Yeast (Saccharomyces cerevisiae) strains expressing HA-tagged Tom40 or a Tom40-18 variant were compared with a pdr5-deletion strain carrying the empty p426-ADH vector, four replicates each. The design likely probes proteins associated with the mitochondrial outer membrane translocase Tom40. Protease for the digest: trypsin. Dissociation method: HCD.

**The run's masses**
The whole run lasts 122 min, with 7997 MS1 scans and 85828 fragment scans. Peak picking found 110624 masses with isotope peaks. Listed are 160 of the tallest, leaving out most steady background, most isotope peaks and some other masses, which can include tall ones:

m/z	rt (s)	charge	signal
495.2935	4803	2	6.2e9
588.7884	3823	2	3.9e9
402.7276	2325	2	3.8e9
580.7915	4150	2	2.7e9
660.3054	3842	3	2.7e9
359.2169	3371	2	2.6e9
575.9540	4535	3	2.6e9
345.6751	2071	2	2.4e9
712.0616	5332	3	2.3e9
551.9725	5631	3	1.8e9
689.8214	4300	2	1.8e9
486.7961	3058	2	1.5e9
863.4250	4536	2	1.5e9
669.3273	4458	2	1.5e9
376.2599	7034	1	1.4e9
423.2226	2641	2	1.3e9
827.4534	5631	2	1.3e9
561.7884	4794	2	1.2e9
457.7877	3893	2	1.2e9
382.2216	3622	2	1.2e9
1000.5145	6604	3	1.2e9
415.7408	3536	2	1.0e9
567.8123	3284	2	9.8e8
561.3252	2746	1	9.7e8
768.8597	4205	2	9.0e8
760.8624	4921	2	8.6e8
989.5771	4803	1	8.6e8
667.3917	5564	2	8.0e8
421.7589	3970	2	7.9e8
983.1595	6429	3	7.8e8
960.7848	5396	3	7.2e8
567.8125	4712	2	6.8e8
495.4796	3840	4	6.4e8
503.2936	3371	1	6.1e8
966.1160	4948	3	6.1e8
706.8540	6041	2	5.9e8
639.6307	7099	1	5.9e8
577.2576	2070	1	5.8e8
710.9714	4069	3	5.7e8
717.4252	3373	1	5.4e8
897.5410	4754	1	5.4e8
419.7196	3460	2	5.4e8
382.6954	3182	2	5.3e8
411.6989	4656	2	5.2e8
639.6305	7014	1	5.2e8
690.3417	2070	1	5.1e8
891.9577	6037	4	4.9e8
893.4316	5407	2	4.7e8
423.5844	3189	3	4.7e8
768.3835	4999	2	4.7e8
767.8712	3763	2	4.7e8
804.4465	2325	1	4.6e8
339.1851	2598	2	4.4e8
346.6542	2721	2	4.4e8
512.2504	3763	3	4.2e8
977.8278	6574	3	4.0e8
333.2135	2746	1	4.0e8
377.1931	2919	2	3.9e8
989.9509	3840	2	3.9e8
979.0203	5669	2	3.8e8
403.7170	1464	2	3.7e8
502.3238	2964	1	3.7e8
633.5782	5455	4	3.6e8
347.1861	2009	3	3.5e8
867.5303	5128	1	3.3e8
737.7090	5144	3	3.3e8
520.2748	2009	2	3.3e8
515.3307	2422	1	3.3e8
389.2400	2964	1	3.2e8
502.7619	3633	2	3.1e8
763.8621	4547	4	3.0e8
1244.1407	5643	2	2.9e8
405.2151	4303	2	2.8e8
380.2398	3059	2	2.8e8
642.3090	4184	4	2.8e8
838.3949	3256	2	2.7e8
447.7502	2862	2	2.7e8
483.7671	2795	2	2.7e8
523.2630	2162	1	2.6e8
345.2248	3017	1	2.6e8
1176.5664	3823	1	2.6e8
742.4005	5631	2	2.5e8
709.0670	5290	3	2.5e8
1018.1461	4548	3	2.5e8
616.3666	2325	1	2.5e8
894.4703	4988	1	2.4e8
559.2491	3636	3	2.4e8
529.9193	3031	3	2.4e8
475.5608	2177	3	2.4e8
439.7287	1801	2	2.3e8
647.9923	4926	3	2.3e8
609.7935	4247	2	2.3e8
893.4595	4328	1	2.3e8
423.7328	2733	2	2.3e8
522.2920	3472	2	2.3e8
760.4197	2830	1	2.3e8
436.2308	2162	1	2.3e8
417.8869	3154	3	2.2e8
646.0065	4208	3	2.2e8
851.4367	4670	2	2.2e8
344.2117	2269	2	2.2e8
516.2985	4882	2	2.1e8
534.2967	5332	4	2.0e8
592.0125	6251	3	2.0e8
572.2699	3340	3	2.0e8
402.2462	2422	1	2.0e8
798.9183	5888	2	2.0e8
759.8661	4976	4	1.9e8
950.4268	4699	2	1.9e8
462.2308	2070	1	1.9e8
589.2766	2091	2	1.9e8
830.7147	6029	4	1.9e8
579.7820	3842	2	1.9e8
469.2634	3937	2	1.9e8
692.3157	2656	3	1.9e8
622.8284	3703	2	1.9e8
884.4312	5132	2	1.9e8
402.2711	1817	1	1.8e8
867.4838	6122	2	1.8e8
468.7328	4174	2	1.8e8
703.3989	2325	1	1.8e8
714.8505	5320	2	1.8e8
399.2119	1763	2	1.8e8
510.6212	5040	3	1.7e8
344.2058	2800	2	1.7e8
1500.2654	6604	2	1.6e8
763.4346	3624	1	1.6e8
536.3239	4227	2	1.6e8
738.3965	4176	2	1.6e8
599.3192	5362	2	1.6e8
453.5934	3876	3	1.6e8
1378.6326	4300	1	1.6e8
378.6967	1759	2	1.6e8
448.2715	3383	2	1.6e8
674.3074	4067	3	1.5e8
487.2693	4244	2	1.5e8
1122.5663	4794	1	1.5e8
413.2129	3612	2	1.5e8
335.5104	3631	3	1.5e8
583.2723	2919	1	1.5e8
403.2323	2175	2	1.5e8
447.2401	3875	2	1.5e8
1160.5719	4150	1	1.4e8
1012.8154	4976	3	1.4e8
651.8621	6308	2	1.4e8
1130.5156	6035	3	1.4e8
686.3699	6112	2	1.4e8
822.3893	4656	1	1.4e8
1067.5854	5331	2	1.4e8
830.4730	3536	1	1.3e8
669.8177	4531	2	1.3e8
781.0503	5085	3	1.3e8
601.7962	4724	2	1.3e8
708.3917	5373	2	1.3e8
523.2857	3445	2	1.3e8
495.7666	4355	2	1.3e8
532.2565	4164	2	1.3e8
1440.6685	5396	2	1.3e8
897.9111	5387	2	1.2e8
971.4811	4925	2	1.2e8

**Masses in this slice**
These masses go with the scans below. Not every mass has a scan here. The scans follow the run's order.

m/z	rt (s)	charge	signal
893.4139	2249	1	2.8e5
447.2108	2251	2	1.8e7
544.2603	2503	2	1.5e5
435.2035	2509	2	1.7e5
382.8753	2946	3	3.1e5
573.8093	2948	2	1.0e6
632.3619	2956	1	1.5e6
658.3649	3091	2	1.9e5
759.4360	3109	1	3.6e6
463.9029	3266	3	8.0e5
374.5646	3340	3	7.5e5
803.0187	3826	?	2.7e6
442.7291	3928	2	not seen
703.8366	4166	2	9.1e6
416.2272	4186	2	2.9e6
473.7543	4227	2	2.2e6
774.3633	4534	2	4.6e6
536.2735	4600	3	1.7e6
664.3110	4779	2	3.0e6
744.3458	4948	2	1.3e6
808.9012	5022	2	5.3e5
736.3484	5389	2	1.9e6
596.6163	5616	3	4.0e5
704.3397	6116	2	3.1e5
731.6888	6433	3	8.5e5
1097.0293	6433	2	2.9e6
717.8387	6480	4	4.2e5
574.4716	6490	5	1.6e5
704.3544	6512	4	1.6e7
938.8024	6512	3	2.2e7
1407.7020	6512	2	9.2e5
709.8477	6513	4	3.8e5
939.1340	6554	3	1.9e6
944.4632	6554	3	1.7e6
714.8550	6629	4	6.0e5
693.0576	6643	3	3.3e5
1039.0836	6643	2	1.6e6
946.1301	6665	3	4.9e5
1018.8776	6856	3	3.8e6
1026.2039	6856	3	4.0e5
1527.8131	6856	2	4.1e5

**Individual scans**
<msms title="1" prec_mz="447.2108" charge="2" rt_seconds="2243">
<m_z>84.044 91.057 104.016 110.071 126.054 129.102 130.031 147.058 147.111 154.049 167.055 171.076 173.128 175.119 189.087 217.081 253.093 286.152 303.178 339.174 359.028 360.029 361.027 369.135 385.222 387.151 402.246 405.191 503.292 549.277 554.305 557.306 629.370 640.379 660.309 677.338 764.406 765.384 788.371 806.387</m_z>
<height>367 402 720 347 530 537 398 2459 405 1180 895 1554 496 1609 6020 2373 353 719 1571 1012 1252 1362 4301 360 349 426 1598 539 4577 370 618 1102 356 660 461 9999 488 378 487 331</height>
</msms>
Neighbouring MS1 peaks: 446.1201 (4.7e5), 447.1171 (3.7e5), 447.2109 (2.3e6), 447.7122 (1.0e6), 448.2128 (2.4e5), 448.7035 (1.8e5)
Possible sequences:
1. SEC[+71.0371]TVQR, probability 90%
Interpreted peaks:
mz,ion
84.044,E-H2O immonium
175.119,y1+
189.087,a2+
217.081,b2+
286.152,y2-NH3+
303.178,y2+
339.174,y5++
385.222,y3-NH3+
402.246,y3+
503.292,y4+
660.309,y5-NH3+
677.338,y5+
788.371,y6-H2O+
806.387,y6+

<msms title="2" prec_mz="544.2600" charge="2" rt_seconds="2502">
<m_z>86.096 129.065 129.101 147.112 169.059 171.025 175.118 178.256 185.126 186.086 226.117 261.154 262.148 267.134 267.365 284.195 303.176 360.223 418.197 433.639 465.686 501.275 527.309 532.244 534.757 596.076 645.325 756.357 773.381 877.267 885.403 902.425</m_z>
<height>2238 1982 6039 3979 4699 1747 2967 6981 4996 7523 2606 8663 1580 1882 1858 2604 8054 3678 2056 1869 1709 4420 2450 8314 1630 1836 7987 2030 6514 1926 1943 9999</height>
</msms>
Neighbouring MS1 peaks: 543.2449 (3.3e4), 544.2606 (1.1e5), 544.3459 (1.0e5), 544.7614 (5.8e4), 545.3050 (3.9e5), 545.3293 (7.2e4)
Possible sequences:
1. GQEQLNDQR, probability 99%
Interpreted peaks:
mz,ion
86.096,L/I immonium
169.059,b2-NH3+
175.118,y1+
186.086,b2+
303.176,y2+
418.197,y3+
532.244,y4+
645.325,y5+
756.357,y6-NH3+
773.381,y6+
885.403,y7-NH3+
902.425,y7+

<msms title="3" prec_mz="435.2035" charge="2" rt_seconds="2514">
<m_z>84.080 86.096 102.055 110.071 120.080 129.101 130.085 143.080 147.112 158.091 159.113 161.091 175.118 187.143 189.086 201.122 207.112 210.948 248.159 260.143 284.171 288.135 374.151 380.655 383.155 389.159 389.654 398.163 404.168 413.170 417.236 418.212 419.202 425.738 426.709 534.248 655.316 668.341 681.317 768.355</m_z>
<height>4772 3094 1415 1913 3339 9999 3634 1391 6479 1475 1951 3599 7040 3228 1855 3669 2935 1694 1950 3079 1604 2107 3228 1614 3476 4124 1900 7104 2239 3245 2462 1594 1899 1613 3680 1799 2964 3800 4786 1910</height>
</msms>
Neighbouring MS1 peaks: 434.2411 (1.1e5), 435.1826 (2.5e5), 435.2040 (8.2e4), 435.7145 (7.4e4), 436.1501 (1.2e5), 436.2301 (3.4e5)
Possible sequences:
1. TSFENSGK, probability 98%
Interpreted peaks:
mz,ion
84.080,K-NH3 immonium
102.055,E immonium
120.080,F immonium
129.101,y1-H2O+
130.085,y1-NH3+
147.112,y1+
161.091,a2+
189.086,b2+
534.248,y5+
681.317,y6+
768.355,y7+

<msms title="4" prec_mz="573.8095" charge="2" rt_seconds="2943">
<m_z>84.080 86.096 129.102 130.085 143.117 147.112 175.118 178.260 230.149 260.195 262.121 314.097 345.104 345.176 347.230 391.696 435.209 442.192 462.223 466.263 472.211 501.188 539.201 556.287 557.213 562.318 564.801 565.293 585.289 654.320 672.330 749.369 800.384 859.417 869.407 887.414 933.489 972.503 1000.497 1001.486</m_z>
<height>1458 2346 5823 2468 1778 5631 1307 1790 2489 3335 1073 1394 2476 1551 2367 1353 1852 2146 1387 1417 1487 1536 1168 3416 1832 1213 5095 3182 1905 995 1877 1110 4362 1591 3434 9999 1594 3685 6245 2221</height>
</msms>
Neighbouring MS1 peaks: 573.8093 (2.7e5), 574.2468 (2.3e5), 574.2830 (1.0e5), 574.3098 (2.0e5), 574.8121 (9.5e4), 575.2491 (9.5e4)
Possible sequences:
1. GREEISQSIK, probability 99%
Interpreted peaks:
mz,ion
84.080,K-NH3 immonium
86.096,L/I immonium
129.102,y1-H2O+
130.085,y1-NH3+
147.112,y1+
260.195,y2+
347.230,y3+
435.209,b8-H2O++
472.211,b4+
562.318,y5+
564.801,precursor-H2O++
565.293,precursor-NH3++
585.289,b5+
654.320,b6-H2O+
672.330,b6+
800.384,b7+
859.417,a8+
869.407,b8-H2O+
887.414,b8+
933.489,y8+
972.503,a9+
1000.497,b9+

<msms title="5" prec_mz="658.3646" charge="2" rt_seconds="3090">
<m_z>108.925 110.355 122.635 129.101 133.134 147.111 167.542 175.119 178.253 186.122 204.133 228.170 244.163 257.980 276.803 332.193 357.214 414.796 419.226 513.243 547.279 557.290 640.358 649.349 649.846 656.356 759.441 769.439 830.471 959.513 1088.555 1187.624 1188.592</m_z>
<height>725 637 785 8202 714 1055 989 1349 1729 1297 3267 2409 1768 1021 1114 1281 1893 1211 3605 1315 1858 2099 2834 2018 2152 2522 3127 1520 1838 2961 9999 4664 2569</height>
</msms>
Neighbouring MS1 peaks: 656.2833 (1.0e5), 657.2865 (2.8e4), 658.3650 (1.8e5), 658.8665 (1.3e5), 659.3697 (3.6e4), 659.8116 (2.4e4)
Possible sequences:
1. KVEEAVLQSQGK, probability 99%
Interpreted peaks:
mz,ion
129.101,y1-H2O+
147.111,y1+
186.122,y2-H2O+
204.133,y2+
228.170,b2+
332.193,y3+
357.214,b3+
419.226,y4+
547.279,y5+
557.290,b5+
649.349,precursor-H2O++
649.846,precursor-NH3++
656.356,b6+
759.441,y7+
769.439,b7+
830.471,y8+
959.513,y9+
1088.555,y10+
1187.624,y11+

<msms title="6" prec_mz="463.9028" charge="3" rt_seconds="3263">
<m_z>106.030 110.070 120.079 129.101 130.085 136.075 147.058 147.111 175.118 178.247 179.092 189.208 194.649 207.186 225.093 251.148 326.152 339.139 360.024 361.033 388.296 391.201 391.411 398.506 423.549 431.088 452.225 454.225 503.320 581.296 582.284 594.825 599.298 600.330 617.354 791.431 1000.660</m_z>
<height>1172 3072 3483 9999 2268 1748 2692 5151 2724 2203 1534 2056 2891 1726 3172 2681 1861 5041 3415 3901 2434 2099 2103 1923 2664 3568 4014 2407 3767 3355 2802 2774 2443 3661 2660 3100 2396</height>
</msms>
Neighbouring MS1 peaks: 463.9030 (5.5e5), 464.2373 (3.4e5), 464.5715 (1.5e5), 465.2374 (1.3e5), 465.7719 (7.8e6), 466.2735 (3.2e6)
Possible sequences:
1. NSHIFC[+71.0371]NDLKK, probability 90%
Interpreted peaks:
mz,ion
110.070,H immonium
120.079,F immonium
129.101,y1-H2O+
130.085,y1-NH3+
147.111,y1+
194.649,y3++
339.139,b3+
388.296,y3+
452.225,b4+
503.320,y4+
594.825,y9++
599.298,b5+
600.330,y5-NH3+
617.354,y5+

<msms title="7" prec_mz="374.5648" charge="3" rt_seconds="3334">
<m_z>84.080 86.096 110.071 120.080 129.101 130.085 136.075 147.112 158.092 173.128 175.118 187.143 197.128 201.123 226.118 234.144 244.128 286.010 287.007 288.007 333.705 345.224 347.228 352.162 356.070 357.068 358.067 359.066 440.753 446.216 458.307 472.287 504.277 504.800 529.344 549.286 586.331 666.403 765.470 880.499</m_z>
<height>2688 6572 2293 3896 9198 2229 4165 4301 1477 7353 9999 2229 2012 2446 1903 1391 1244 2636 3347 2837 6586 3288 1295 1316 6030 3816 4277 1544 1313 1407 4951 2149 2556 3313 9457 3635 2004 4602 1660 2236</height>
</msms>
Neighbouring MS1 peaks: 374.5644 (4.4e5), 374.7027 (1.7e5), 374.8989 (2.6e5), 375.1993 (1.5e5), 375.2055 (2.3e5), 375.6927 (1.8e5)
Possible sequences:
1. IKDVHAIGIR, probability 99%
Interpreted peaks:
mz,ion
84.080,K-NH3 immonium
86.096,L/I immonium
110.071,H immonium
158.092,y1-NH3+
175.118,y1+
244.128,KD internal
333.705,y6++
345.224,y3+
352.162,DVH internal
440.753,y8++
458.307,y4+
504.800,y9++
529.344,y5+
666.403,y6+
765.470,y7+
880.499,y8+

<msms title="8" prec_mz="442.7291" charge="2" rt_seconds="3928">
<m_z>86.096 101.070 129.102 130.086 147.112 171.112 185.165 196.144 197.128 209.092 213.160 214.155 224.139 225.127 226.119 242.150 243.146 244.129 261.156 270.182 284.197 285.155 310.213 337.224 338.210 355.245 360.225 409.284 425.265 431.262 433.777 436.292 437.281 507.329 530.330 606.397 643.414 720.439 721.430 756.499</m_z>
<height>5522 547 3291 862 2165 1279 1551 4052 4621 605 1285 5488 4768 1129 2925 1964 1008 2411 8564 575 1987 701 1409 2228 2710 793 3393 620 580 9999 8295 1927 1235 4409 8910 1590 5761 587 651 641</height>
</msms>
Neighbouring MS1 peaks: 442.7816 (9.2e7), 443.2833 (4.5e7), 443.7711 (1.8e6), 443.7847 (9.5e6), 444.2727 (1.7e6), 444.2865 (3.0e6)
Possible sequences: unidentified

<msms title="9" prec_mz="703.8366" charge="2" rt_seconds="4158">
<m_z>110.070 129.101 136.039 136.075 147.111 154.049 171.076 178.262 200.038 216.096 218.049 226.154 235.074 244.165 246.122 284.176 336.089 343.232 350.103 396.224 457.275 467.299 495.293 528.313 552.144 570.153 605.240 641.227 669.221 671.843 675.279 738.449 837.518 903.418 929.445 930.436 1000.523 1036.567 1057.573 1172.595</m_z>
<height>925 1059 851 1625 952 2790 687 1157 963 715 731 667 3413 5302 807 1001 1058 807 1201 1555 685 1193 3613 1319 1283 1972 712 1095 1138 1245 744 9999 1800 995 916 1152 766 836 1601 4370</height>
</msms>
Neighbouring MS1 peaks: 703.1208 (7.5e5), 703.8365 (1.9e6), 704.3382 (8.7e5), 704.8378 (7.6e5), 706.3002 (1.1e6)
Possible sequences:
1. SM[Oxidation]NVPIDMNEIK, probability 60%
2. other, probability 40%
Interpreted peaks:
mz,ion
129.101,y1-H2O+
147.111,y1+
171.076,b2-CH4SO+
235.074,b2+
1172.595,y10+

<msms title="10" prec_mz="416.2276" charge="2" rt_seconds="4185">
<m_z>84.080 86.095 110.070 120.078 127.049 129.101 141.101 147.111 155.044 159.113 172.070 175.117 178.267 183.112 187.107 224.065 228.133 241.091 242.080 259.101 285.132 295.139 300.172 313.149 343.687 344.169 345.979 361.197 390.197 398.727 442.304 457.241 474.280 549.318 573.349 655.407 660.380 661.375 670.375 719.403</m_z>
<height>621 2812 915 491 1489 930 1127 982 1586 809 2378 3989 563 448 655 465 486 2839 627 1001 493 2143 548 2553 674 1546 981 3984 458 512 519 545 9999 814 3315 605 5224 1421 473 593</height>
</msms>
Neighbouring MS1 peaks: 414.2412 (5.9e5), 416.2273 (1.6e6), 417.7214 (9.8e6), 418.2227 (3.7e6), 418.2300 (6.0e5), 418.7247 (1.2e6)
Possible sequences:
1. GNSVIWR, probability 99%
Interpreted peaks:
mz,ion
86.095,L/I immonium
155.044,b2-NH3+
159.113,SV-CO internal
172.070,b2+
175.117,y1+
187.107,SV internal
241.091,b3-H2O+
242.080,b3-NH3+
259.101,b3+
344.169,y2-NH3+
361.197,y2+
474.280,y3+
573.349,y4+
660.380,y5+

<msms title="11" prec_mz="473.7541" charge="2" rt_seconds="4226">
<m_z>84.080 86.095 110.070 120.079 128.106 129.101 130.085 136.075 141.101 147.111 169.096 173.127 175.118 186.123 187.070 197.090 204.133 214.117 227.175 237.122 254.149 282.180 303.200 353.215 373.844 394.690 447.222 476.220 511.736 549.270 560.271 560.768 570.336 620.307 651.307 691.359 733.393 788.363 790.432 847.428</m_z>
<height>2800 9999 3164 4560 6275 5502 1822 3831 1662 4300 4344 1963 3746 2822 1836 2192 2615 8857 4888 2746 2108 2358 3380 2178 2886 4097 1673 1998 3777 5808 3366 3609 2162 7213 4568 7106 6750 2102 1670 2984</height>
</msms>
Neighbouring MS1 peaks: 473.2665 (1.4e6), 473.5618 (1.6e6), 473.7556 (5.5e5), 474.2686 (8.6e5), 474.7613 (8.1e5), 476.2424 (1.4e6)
Possible sequences:
1. VNLAMN[Deamidated]VGK, probability 98%
Interpreted peaks:
mz,ion
84.080,K-NH3 immonium
86.095,L/I immonium
129.101,y1-H2O+
130.085,y1-NH3+
147.111,y1+
186.123,a2+
197.090,b2-NH3+
204.133,y2+
214.117,b2+
303.200,y3+
549.270,y5+
620.307,y6+
733.393,y7+
847.428,y8+

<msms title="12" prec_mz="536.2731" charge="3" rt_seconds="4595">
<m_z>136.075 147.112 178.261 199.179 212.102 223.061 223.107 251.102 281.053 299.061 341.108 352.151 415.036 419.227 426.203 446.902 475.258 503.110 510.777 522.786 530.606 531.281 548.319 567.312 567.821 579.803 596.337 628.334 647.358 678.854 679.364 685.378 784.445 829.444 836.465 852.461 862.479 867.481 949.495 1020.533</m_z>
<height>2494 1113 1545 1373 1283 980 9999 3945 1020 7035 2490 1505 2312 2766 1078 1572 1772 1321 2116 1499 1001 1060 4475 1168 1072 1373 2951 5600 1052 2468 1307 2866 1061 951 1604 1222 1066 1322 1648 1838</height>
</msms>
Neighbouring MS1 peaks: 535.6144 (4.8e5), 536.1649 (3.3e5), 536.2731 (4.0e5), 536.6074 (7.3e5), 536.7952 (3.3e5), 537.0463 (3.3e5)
Possible sequences:
1. SYTPNLM[Oxidation]VHPYLR, probability 99%
Interpreted peaks:
mz,ion
136.075,Y immonium
212.102,PN internal
223.107,a2+
251.102,b2+
352.151,b3+
419.227,y10+++
522.786,y8++
548.319,y4+
579.803,y9++
596.337,y10-CH4SO++
628.334,y10++
678.854,y11++
685.378,y5+
784.445,y6+
867.481,y7-CH4SO+

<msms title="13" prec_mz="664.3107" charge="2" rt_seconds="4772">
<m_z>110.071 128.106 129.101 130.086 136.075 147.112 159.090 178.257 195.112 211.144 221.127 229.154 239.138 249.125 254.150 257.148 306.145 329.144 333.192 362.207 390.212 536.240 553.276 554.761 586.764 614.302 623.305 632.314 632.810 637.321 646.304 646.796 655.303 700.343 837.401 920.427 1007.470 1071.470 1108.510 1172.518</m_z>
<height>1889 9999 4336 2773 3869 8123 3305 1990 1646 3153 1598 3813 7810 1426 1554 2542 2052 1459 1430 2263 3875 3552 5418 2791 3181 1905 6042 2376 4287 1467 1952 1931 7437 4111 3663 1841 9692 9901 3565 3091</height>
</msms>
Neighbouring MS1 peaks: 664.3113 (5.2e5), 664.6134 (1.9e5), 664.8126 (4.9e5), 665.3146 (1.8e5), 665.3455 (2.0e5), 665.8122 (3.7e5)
Possible sequences:
1. [Acetyl]-LTSM[Oxidation]HFYGWK, probability 45%
2. [Acetyl]-ITSM[Oxidation]HFYGWK, probability 45%
Interpreted peaks (top candidate):
mz,ion
110.071,H immonium
128.106,a1+
129.101,y1-H2O+
130.086,y1-NH3+
136.075,Y immonium
147.112,y1+
159.090,W immonium
229.154,a2+
239.138,b2-H2O+
257.148,b2+
333.192,y2+
390.212,y3+
536.240,y8++
553.276,y4+
554.761,y9-CH4SO++
586.764,y9++
632.314,precursor-CH4SO++
655.303,precursor-H2O++
700.343,y5+
837.401,y6+
1007.470,y8-CH4SO+
1071.470,y8+
1172.518,y9+

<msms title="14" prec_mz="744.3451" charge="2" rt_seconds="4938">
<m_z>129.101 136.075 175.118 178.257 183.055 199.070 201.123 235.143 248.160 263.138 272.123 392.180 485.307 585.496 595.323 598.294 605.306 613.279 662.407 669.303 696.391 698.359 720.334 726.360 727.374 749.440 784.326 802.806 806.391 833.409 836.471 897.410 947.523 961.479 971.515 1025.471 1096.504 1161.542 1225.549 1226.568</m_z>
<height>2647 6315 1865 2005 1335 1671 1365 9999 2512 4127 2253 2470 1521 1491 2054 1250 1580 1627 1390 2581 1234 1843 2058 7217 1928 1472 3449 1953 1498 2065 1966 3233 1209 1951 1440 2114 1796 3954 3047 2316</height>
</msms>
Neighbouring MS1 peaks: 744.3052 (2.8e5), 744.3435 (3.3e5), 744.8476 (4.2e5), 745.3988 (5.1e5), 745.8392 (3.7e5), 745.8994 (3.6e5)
Possible sequences:
1. YVEAQLDAFEM[Oxidation]R, probability 99%
Interpreted peaks:
mz,ion
136.075,Y immonium
175.118,y1+
235.143,a2+
263.138,b2+
392.180,b3+
605.306,y5-CH4SO+
613.279,y10++
669.303,y5+
784.326,y6+
833.409,y7-CH4SO+
897.410,y7+
1025.471,y8+
1096.504,y9+
1161.542,y10-CH4SO+
1225.549,y10+

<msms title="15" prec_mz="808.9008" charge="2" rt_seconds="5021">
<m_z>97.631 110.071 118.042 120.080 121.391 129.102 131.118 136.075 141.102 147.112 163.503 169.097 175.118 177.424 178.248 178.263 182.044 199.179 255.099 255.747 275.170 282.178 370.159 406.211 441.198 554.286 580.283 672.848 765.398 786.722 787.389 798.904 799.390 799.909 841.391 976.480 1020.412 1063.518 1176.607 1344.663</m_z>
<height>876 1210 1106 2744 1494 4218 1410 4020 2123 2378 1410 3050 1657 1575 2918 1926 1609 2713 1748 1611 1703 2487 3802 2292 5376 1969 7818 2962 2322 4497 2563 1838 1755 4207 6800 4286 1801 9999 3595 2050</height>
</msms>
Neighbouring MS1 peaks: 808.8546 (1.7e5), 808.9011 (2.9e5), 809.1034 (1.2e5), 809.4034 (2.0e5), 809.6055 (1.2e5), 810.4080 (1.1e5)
Possible sequences:
1. [Acetyl]-TEPALSSANNALMQK, probability 99%
Interpreted peaks:
mz,ion
129.102,y1-H2O+
141.102,PA-CO internal
147.112,y1+
169.097,PA internal
255.099,b2-H2O+
275.170,y2+
282.178,PAL internal
370.159,b3+
406.211,y3+
441.198,b4+
554.286,b5+
580.283,y11-NH3++
672.848,y13++
799.390,b8+
976.480,y9+
1063.518,y10+
1176.607,y11+

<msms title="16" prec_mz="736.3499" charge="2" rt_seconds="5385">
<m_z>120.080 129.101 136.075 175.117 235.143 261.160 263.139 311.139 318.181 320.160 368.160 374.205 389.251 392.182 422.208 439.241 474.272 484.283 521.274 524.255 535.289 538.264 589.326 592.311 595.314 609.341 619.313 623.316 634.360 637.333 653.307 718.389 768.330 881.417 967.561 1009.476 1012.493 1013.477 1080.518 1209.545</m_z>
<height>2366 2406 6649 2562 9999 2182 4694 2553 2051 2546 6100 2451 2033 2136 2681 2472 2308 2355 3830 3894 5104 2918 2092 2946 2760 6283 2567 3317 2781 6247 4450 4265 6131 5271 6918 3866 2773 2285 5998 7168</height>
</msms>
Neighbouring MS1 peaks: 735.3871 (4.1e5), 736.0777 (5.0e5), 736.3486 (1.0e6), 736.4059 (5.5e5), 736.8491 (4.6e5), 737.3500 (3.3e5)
Compared with scan 14, this peptide measures about 15.99 Da lighter. Recurring here: scan 14's b2+, b3+ and y1+. Moved by the same mass: scan 14's y5+ to 653.307, y6+ to 768.330, y7+ to 881.417, y8+ to 1009.476, y9+ to 1080.518.
Possible sequences:
1. YVEAQLDAFEMR, probability 99%
Interpreted peaks:
mz,ion
120.080,F immonium
136.075,Y immonium
175.117,y1+
235.143,a2+
263.139,b2+
392.182,b3+
653.307,y5+
768.330,y6+
881.417,y7+
1009.476,y8+
1080.518,y9+
1209.545,y10+

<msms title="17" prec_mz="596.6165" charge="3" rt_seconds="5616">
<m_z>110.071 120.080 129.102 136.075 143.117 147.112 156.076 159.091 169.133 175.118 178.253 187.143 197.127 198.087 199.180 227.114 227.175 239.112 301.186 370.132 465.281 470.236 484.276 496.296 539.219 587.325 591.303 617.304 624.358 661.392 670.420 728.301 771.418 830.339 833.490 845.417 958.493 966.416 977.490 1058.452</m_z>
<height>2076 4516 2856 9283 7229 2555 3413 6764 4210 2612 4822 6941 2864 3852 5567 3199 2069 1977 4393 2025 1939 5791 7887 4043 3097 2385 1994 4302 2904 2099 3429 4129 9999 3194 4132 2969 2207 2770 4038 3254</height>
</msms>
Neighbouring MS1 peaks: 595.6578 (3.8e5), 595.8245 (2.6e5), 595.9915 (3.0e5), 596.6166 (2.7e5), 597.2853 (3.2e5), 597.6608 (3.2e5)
Possible sequences:
1. DNHATYQLDLFSGVAH, probability 99%
Interpreted peaks:
mz,ion
110.071,H immonium
120.080,F immonium
136.075,Y immonium
156.076,y1+
227.114,y2+
470.236,y5+
539.219,b5+
617.304,y6+
830.339,b7+
845.417,y8+
958.493,y9+
1058.452,b9+

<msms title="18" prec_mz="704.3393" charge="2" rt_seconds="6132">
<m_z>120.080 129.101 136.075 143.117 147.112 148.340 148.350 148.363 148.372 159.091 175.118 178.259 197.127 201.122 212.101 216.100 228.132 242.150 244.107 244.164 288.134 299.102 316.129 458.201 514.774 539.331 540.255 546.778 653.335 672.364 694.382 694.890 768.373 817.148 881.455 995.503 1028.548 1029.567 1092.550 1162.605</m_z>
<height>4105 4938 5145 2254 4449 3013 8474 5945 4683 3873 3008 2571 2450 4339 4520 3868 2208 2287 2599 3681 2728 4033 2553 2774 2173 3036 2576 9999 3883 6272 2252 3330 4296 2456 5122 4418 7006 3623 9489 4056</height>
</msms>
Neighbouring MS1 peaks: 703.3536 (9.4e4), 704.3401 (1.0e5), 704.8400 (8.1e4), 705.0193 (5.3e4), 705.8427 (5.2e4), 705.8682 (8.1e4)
Possible sequences:
1. WEPNLDLFM[Oxidation]AR, probability 99%
Interpreted peaks:
mz,ion
120.080,F immonium
159.091,W immonium
175.118,y1+
288.134,a2+
316.129,b2+
540.255,y4+
546.778,y9++
653.335,y5+
768.373,y6+
881.455,y7+
995.503,y8+
1028.548,y9-CH4SO+
1092.550,y9+

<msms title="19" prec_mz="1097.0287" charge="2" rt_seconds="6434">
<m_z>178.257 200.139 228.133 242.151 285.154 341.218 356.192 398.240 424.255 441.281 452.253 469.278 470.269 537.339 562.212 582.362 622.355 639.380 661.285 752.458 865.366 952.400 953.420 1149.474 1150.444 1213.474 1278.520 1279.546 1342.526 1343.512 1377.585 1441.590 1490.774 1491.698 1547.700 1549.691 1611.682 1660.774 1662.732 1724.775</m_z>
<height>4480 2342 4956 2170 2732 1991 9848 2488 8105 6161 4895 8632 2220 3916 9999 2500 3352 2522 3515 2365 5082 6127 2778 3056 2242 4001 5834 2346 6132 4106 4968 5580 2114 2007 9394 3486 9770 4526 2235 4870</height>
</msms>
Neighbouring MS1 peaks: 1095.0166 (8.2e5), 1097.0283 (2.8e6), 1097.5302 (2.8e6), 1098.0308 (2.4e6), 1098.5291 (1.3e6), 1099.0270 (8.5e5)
Possible sequences:
1. AGINILGLVENMSGFVC[+71.0371]PNC[+71.0371], probability 90%
Interpreted peaks:
mz,ion
242.151,b3+
285.154,GIN internal
341.218,INI internal
356.192,b4+
398.240,GINI internal
441.281,a5+
452.253,b5-NH3+
469.278,b5+
582.362,b6+
622.355,b7-NH3+
639.380,b7+
752.458,b8+
1213.474,y10+
1342.526,y11+
1441.590,y12+
1611.682,y14+
1724.775,y15+

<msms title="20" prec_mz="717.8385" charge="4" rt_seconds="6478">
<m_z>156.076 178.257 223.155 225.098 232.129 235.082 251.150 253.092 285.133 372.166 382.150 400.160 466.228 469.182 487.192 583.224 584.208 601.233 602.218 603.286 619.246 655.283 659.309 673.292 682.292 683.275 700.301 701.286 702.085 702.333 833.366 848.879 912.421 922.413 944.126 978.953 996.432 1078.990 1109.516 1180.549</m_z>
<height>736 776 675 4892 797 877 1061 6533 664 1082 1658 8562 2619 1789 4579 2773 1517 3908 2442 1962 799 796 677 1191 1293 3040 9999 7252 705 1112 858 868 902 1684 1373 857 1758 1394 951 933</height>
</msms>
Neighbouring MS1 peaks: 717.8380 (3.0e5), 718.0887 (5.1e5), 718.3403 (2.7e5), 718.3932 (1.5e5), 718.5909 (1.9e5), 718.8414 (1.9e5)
Possible sequences:
1. HLNM[Oxidation]TVAELFLDIHAIYEEQQGSR with a calcium ion in place of two protons (+37.947 Da); the site is not settled, probability 40%
2. other, probability 60%
Interpreted peaks:
mz,ion
223.155,a2+
251.150,b2+
659.309,y11++
833.366,y7+
848.879,y14++
912.421,b8+
922.413,y15++
978.953,y16++
996.432,y8+
1078.990,y18++
1109.516,y9+
1180.549,y10+

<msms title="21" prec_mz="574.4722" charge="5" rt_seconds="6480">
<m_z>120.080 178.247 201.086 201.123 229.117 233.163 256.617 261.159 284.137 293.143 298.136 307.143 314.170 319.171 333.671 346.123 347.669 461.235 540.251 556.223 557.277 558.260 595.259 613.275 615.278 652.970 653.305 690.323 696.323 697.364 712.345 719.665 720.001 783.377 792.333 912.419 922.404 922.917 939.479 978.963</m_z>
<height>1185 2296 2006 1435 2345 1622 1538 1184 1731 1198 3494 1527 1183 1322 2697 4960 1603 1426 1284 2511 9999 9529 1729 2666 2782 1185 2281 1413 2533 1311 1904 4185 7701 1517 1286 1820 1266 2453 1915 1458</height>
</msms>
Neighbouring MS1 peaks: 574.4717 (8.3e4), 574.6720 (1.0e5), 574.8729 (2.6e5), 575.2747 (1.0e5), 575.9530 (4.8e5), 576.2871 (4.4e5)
Possible sequences:
1. HLNM[Oxidation]TVAELFLDIHAIYEEQQGSR plus a calcium ion in place of two protons (+37.947 Da), site not determined, probability 40%
2. other, probability 60%
Interpreted peaks:
mz,ion
120.080,F immonium
201.086,AE internal
201.123,TV internal
233.163,LF-CO internal
256.617,b4++
261.159,LF internal
298.136,b5-H2O++
307.143,b5++
314.170,AEL internal
319.171,y3+
347.669,b6-H2O++
461.235,AELF internal
557.277,y5-H2O+
558.260,y5-NH3+
595.259,b5-H2O+
613.275,b5+
615.278,y15+++
652.970,y16+++
653.305,y16+++ isotope
712.345,b6+
719.665,y18+++
720.001,y18+++ isotope
783.377,b7+
792.333,y13++
912.419,b8+
922.404,y15++
978.963,y16++

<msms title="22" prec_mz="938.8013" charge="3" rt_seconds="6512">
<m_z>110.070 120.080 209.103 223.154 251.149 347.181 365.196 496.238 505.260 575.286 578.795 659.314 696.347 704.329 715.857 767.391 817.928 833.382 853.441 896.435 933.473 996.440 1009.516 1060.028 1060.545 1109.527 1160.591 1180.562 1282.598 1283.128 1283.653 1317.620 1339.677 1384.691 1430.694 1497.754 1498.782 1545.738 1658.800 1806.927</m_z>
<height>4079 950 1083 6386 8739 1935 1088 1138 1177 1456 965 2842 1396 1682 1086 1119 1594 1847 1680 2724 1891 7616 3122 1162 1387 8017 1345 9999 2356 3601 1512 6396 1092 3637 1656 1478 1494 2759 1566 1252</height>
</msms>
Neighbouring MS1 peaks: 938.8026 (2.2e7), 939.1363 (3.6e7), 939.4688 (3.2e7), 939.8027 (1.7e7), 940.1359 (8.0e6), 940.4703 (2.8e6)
Possible sequences:
1. HLNMTVAELFLDIHAIYEEQQGSR, probability 99%
Interpreted peaks:
mz,ion
110.070,H immonium
120.080,F immonium
209.103,HA internal
223.154,a2+
251.149,b2+
347.181,b3-H2O+
365.196,b3+
496.238,b4+
505.260,b9++
575.286,y5+
578.795,b10++
659.314,y11++
696.347,b6+
704.329,y6+
715.857,y12++
767.391,b7+
817.928,b14++
833.382,y7+
853.441,b15++
896.435,b8+
996.440,y8+
1009.516,b9+
1060.028,y18++
1109.527,y9+
1180.562,y10+
1317.620,y11+
1384.691,b12+
1430.694,y12+
1497.754,b13+
1545.738,y13+
1658.800,y14+

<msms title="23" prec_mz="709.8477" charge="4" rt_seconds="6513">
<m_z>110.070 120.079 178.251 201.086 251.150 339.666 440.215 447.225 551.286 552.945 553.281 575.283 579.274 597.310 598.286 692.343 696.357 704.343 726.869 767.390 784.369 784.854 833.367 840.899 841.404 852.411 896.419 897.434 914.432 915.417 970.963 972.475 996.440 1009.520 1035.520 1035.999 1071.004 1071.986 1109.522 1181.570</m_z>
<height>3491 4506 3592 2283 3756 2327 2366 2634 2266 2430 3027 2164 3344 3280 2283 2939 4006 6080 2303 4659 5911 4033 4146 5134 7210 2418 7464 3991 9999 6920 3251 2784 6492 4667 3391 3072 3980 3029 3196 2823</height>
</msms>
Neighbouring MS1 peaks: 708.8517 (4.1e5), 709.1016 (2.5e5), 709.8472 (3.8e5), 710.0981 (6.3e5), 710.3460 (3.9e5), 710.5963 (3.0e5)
Compared with scan 22, the neutral mass is about 21.98 Da heavier. The peaks in common include scan 22's b7+, b8+, b9+, y5+, y6+, y7+, y8+ and y9+. Moved by the same mass, divided by the ion's charge: scan 22's y18++ to 1071.004.
Possible sequences:
1. HLNMTVAELFLDIHAIYEEQQGSR + a sodium ion in place of a proton (+21.982 Da) (site open), probability 90%
Interpreted peaks:
mz,ion
110.070,H immonium
120.079,F immonium
201.086,AE internal
251.150,b2+
339.666,b6-H2O++
447.225,y4+
552.945,b14+++
553.281,b14+++ isotope
575.283,y5+
579.274,b5-H2O+
696.357,b6+
704.343,y6+
767.390,b7+
784.369,y13++
833.367,y7+
840.899,y14++
841.404,y14++ isotope
896.419,b8+
914.432,y15++
970.963,y16++
996.440,y8+
1009.520,b9+
1071.004,y18++
1109.522,y9+

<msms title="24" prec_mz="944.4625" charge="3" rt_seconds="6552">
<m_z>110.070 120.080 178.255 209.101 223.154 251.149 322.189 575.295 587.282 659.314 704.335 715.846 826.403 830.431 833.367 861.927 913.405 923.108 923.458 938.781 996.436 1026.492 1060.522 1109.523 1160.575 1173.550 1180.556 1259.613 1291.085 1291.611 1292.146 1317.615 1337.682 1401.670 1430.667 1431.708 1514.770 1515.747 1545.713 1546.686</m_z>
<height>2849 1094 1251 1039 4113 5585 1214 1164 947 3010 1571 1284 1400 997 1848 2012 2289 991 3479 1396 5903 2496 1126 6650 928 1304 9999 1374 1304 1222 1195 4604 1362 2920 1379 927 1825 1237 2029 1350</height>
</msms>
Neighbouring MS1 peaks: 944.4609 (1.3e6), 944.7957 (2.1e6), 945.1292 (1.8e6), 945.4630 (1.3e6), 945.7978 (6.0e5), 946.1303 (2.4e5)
Possible sequences: none found

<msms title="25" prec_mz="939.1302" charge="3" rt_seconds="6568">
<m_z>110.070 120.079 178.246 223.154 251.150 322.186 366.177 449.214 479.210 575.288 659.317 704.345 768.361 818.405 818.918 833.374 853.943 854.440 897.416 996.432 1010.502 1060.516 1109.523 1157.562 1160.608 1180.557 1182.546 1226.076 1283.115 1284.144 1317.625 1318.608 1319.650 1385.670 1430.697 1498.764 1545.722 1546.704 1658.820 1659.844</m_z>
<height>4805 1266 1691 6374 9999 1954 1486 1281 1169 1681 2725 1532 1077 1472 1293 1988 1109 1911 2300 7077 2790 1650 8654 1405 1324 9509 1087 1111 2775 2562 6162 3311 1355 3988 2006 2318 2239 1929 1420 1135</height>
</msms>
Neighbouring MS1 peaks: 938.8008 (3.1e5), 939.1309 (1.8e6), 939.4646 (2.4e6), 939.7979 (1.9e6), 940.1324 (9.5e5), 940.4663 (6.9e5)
Against scan 22, the neutral mass is about 0.99 Da heavier. Recurring here: that scan's y8+, y9+, y10+, y11+, y11++, y12+, y13+ and y14+. Shifted by that mass: that scan's b3+ to 366.177, b7+ to 768.361, b8+ to 897.416, b9+ to 1010.502, b12+ to 1385.670.
Possible sequences:
1. HLN[Deamidated]MTVAELFLDIHAIYEEQQGSR, probability 95%
Interpreted peaks:
mz,ion
110.070,H immonium
120.079,F immonium
223.154,a2+
251.150,b2+
322.186,IHA internal
366.177,b3+
449.214,b8++
479.210,b4-H2O+
575.288,y5+
659.317,y11++
704.345,y6+
768.361,b7+
818.405,b14++
833.374,y7+
853.943,b15++
854.440,b15++ isotope
897.416,b8+
996.432,y8+
1010.502,b9+
1109.523,y9+
1157.562,b10+
1180.557,y10+
1283.115,y22++
1317.625,y11+
1385.670,b12+
1430.697,y12+
1498.764,b13+
1545.722,y13+
1658.820,y14+

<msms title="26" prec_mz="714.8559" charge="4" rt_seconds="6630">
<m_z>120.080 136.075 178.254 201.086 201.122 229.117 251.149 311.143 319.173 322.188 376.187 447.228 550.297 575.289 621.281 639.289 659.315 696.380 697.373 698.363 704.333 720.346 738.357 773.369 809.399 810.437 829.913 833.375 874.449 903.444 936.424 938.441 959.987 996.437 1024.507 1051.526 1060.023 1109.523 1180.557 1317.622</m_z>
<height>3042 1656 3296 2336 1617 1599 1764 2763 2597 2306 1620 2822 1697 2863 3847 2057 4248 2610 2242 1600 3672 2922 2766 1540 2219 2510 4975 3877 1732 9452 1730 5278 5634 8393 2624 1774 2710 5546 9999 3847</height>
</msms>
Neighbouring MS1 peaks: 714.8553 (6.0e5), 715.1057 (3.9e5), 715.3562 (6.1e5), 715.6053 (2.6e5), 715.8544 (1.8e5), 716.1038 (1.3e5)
Possible sequences: no reliable match

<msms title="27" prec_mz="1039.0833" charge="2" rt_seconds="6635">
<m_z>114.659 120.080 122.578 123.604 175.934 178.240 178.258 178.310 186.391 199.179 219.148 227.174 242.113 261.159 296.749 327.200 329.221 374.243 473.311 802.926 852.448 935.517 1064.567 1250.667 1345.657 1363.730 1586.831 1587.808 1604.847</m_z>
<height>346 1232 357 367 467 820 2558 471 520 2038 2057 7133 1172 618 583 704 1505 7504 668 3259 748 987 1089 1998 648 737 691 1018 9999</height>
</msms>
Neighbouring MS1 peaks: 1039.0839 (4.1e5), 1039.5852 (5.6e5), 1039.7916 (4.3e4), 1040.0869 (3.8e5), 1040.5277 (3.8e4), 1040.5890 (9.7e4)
Possible sequences:
1. LIFVPGSISVEEAFNTLIK, probability 90%
Interpreted peaks:
mz,ion
120.080,F immonium
199.179,a2+
227.174,b2+
242.113,PGS internal
261.159,IF internal
374.243,b3+
473.311,b4+
802.926,y15++
935.517,y8+
1064.567,y9+
1250.667,y11+
1363.730,y12+
1587.808,y15-NH3+
1604.847,y15+

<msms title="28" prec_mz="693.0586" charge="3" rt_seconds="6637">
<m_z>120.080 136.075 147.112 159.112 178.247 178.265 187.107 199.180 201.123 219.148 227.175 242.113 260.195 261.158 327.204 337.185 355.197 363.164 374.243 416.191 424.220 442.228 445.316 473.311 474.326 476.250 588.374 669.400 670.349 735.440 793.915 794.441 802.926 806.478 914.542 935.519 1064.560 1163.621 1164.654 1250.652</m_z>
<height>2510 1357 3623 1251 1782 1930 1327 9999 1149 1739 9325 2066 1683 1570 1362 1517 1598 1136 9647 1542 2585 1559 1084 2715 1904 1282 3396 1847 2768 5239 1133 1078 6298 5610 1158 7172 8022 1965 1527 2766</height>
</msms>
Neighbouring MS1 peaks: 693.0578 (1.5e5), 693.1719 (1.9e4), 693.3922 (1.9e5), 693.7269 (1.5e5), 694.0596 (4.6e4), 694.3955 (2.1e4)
The same neutral mass as scan 27, at another charge and at about the same time. The peaks in common include scan 27's b2+, b3+, b4+, y8+, y9+, y11+ and y15++.
Possible sequences:
1. LIFVPGSISVEEAFNTLIK, probability 99%
Interpreted peaks:
mz,ion
120.080,F immonium
147.112,y1+
159.112,SV-CO internal
187.107,SV internal
199.180,a2+
201.123,SI internal
227.175,b2+
242.113,PGS internal
260.195,y2+
261.158,IF internal
355.197,PGSI internal
363.164,FNT internal
374.243,b3+
442.228,PGSIS internal
445.316,a4+
473.311,b4+
474.326,y4+
476.250,FNTL internal
588.374,y5+
735.440,y6+
793.915,y15-H2O++
802.926,y15++
806.478,y7+
914.542,b9+
935.519,y8+
1064.560,y9+
1163.621,y10+
1250.652,y11+

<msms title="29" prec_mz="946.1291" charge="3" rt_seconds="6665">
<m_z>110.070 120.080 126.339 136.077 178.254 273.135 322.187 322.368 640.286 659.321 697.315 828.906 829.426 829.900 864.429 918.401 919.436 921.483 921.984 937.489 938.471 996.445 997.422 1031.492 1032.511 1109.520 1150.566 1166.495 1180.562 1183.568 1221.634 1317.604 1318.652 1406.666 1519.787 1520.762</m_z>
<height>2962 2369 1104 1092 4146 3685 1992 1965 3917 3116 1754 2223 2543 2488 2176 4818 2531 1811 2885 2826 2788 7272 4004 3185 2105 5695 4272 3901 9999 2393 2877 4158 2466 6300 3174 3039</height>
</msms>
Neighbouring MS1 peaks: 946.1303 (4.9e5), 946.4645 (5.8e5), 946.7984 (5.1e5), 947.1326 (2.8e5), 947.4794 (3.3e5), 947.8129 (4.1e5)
Possible sequences:
1. HLNMTVAELFLDIHAIYEEQQGSR and a sodium ion in place of a proton (+21.982 Da), position not fixed by the fragments, probability 40%
2. other, probability 60%
Interpreted peaks:
mz,ion
110.070,H immonium
120.080,F immonium
136.077,Y immonium
322.187,IHA internal
659.321,y11++
828.906,b14++
829.900,y14++
864.429,b15++
918.401,b8+
996.445,y8+
1031.492,b9+
1109.520,y9+
1180.562,y10+
1317.604,y11+
1406.666,b12+
1519.787,b13+

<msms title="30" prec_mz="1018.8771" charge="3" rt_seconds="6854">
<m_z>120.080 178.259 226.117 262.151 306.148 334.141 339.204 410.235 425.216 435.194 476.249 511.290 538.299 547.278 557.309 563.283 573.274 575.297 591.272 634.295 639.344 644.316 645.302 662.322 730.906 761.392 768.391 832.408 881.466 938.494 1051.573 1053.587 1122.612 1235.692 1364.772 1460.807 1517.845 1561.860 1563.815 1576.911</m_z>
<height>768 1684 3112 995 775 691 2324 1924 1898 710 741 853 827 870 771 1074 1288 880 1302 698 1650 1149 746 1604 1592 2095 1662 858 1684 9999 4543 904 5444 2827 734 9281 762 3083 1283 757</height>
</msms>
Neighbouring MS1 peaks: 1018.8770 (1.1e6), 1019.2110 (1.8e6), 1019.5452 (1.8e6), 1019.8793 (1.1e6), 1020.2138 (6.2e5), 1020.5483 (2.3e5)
Possible sequences:
1. GEFTGVAVASFLQSVTPQLALGLETLYSR, probability 99%
Interpreted peaks:
mz,ion
120.080,F immonium
226.117,PQ internal
262.151,y2+
306.148,a3+
334.141,b3+
339.204,PQL internal
425.216,y3+
435.194,b4+
476.249,SFLQ internal
538.299,y4+
563.283,a6+
573.274,b6-H2O+
591.272,b6+
639.344,y5+
644.316,b7-H2O+
662.322,b7+
730.906,y13++
761.392,b8+
768.391,y6+
832.408,b9+
881.466,y7+
938.494,y8+
1051.573,y9+
1122.612,y10+
1235.692,y11+
1460.807,y13+
1561.860,y14+

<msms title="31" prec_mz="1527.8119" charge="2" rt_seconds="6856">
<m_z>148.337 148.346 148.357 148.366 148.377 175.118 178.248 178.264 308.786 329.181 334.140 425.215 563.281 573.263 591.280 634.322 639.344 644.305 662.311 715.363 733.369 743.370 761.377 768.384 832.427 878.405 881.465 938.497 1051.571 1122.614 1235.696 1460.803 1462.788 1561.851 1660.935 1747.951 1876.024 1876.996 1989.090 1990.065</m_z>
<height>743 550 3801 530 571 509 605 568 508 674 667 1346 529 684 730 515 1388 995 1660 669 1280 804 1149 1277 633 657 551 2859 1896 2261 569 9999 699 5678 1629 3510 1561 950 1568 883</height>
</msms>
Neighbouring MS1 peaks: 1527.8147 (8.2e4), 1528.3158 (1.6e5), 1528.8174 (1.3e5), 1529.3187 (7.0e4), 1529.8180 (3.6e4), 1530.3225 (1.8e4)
Same neutral mass as scan 30, in a different charge state and at about the same time. The peaks in common include scan 30's y6+, y7+, y8+, y9+, y10+, y11+, y13+ and y14+.
Possible sequences:
1. GEFTGVAVASFLQSVTPQLALGLETLYSR, probability 99%
Interpreted peaks:
mz,ion
175.118,y1+
329.181,LQS internal
334.140,b3+
425.215,y3+
563.281,a6+
573.263,b6-H2O+
591.280,b6+
639.344,y5+
644.305,b7-H2O+
662.311,b7+
743.370,b8-H2O+
761.377,b8+
768.384,y6+
832.427,b9+
881.465,y7+
938.497,y8+
1051.571,y9+
1122.614,y10+
1235.696,y11+
1460.803,y13+
1561.851,y14+
1660.935,y15+
1747.951,y16+
1876.024,y17+
1989.090,y18+

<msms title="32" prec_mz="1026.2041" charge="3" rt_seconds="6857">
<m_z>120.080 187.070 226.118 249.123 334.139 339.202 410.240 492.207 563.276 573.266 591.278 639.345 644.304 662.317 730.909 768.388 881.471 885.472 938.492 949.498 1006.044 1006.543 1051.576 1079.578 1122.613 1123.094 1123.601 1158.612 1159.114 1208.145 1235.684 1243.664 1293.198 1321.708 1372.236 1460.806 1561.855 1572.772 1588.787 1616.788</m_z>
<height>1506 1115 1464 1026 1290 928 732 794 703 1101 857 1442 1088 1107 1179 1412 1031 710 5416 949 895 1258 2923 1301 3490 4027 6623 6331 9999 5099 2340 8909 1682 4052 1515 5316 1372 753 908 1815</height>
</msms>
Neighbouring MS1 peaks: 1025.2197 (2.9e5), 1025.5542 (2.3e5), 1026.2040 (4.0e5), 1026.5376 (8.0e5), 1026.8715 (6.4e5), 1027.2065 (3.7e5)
Possible sequences: none found

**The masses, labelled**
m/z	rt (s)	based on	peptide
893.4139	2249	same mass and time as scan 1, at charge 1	SEC[+71.0371]TVQR
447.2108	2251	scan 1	SEC[+71.0371]TVQR
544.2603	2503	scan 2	GQEQLNDQR
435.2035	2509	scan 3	TSFENSGK
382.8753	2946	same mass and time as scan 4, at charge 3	GREEISQSIK
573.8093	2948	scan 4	GREEISQSIK
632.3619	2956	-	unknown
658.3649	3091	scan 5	KVEEAVLQSQGK
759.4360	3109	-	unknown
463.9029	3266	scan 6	NSHIFC[+71.0371]NDLKK
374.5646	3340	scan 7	IKDVHAIGIR
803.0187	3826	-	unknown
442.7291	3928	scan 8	unknown
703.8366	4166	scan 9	SM[Oxidation]NVPIDMNEIK (uncertain)
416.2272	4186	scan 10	GNSVIWR
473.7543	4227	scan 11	VNLAMN[Deamidated]VGK
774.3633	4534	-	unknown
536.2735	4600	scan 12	SYTPNLM[Oxidation]VHPYLR
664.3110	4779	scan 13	[Acetyl]-LTSM[Oxidation]HFYGWK (I or L uncertain)
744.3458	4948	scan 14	YVEAQLDAFEM[Oxidation]R
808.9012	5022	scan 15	[Acetyl]-TEPALSSANNALMQK
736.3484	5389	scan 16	YVEAQLDAFEMR
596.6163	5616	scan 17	DNHATYQLDLFSGVAH
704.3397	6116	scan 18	WEPNLDLFM[Oxidation]AR
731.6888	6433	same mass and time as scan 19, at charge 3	AGINILGLVENMSGFVC[+71.0371]PNC[+71.0371]
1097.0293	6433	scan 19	AGINILGLVENMSGFVC[+71.0371]PNC[+71.0371]
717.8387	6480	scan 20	HLNM[Oxidation]TVAELFLDIHAIYEEQQGSR with a calcium ion in place of two protons (+37.947 Da) (unlocalised) (only a guess)
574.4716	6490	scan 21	HLNM[Oxidation]TVAELFLDIHAIYEEQQGSR plus a calcium ion in place of two protons (+37.947 Da), site not determined (only a guess)
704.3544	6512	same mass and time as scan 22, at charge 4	HLNMTVAELFLDIHAIYEEQQGSR
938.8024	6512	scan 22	HLNMTVAELFLDIHAIYEEQQGSR
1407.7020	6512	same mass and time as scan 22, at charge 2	HLNMTVAELFLDIHAIYEEQQGSR
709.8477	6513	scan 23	HLNMTVAELFLDIHAIYEEQQGSR with a sodium ion in place of a proton (+21.982 Da); the site is not settled
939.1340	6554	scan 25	HLN[Deamidated]MTVAELFLDIHAIYEEQQGSR
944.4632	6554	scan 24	unknown
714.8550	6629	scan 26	unknown
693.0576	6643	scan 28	LIFVPGSISVEEAFNTLIK
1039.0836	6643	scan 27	LIFVPGSISVEEAFNTLIK
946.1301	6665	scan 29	HLNMTVAELFLDIHAIYEEQQGSR plus a sodium ion in place of a proton (+21.982 Da), site not determined (only a guess)
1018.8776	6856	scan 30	GEFTGVAVASFLQSVTPQLALGLETLYSR
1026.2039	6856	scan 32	unknown
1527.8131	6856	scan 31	GEFTGVAVASFLQSVTPQLALGLETLYSR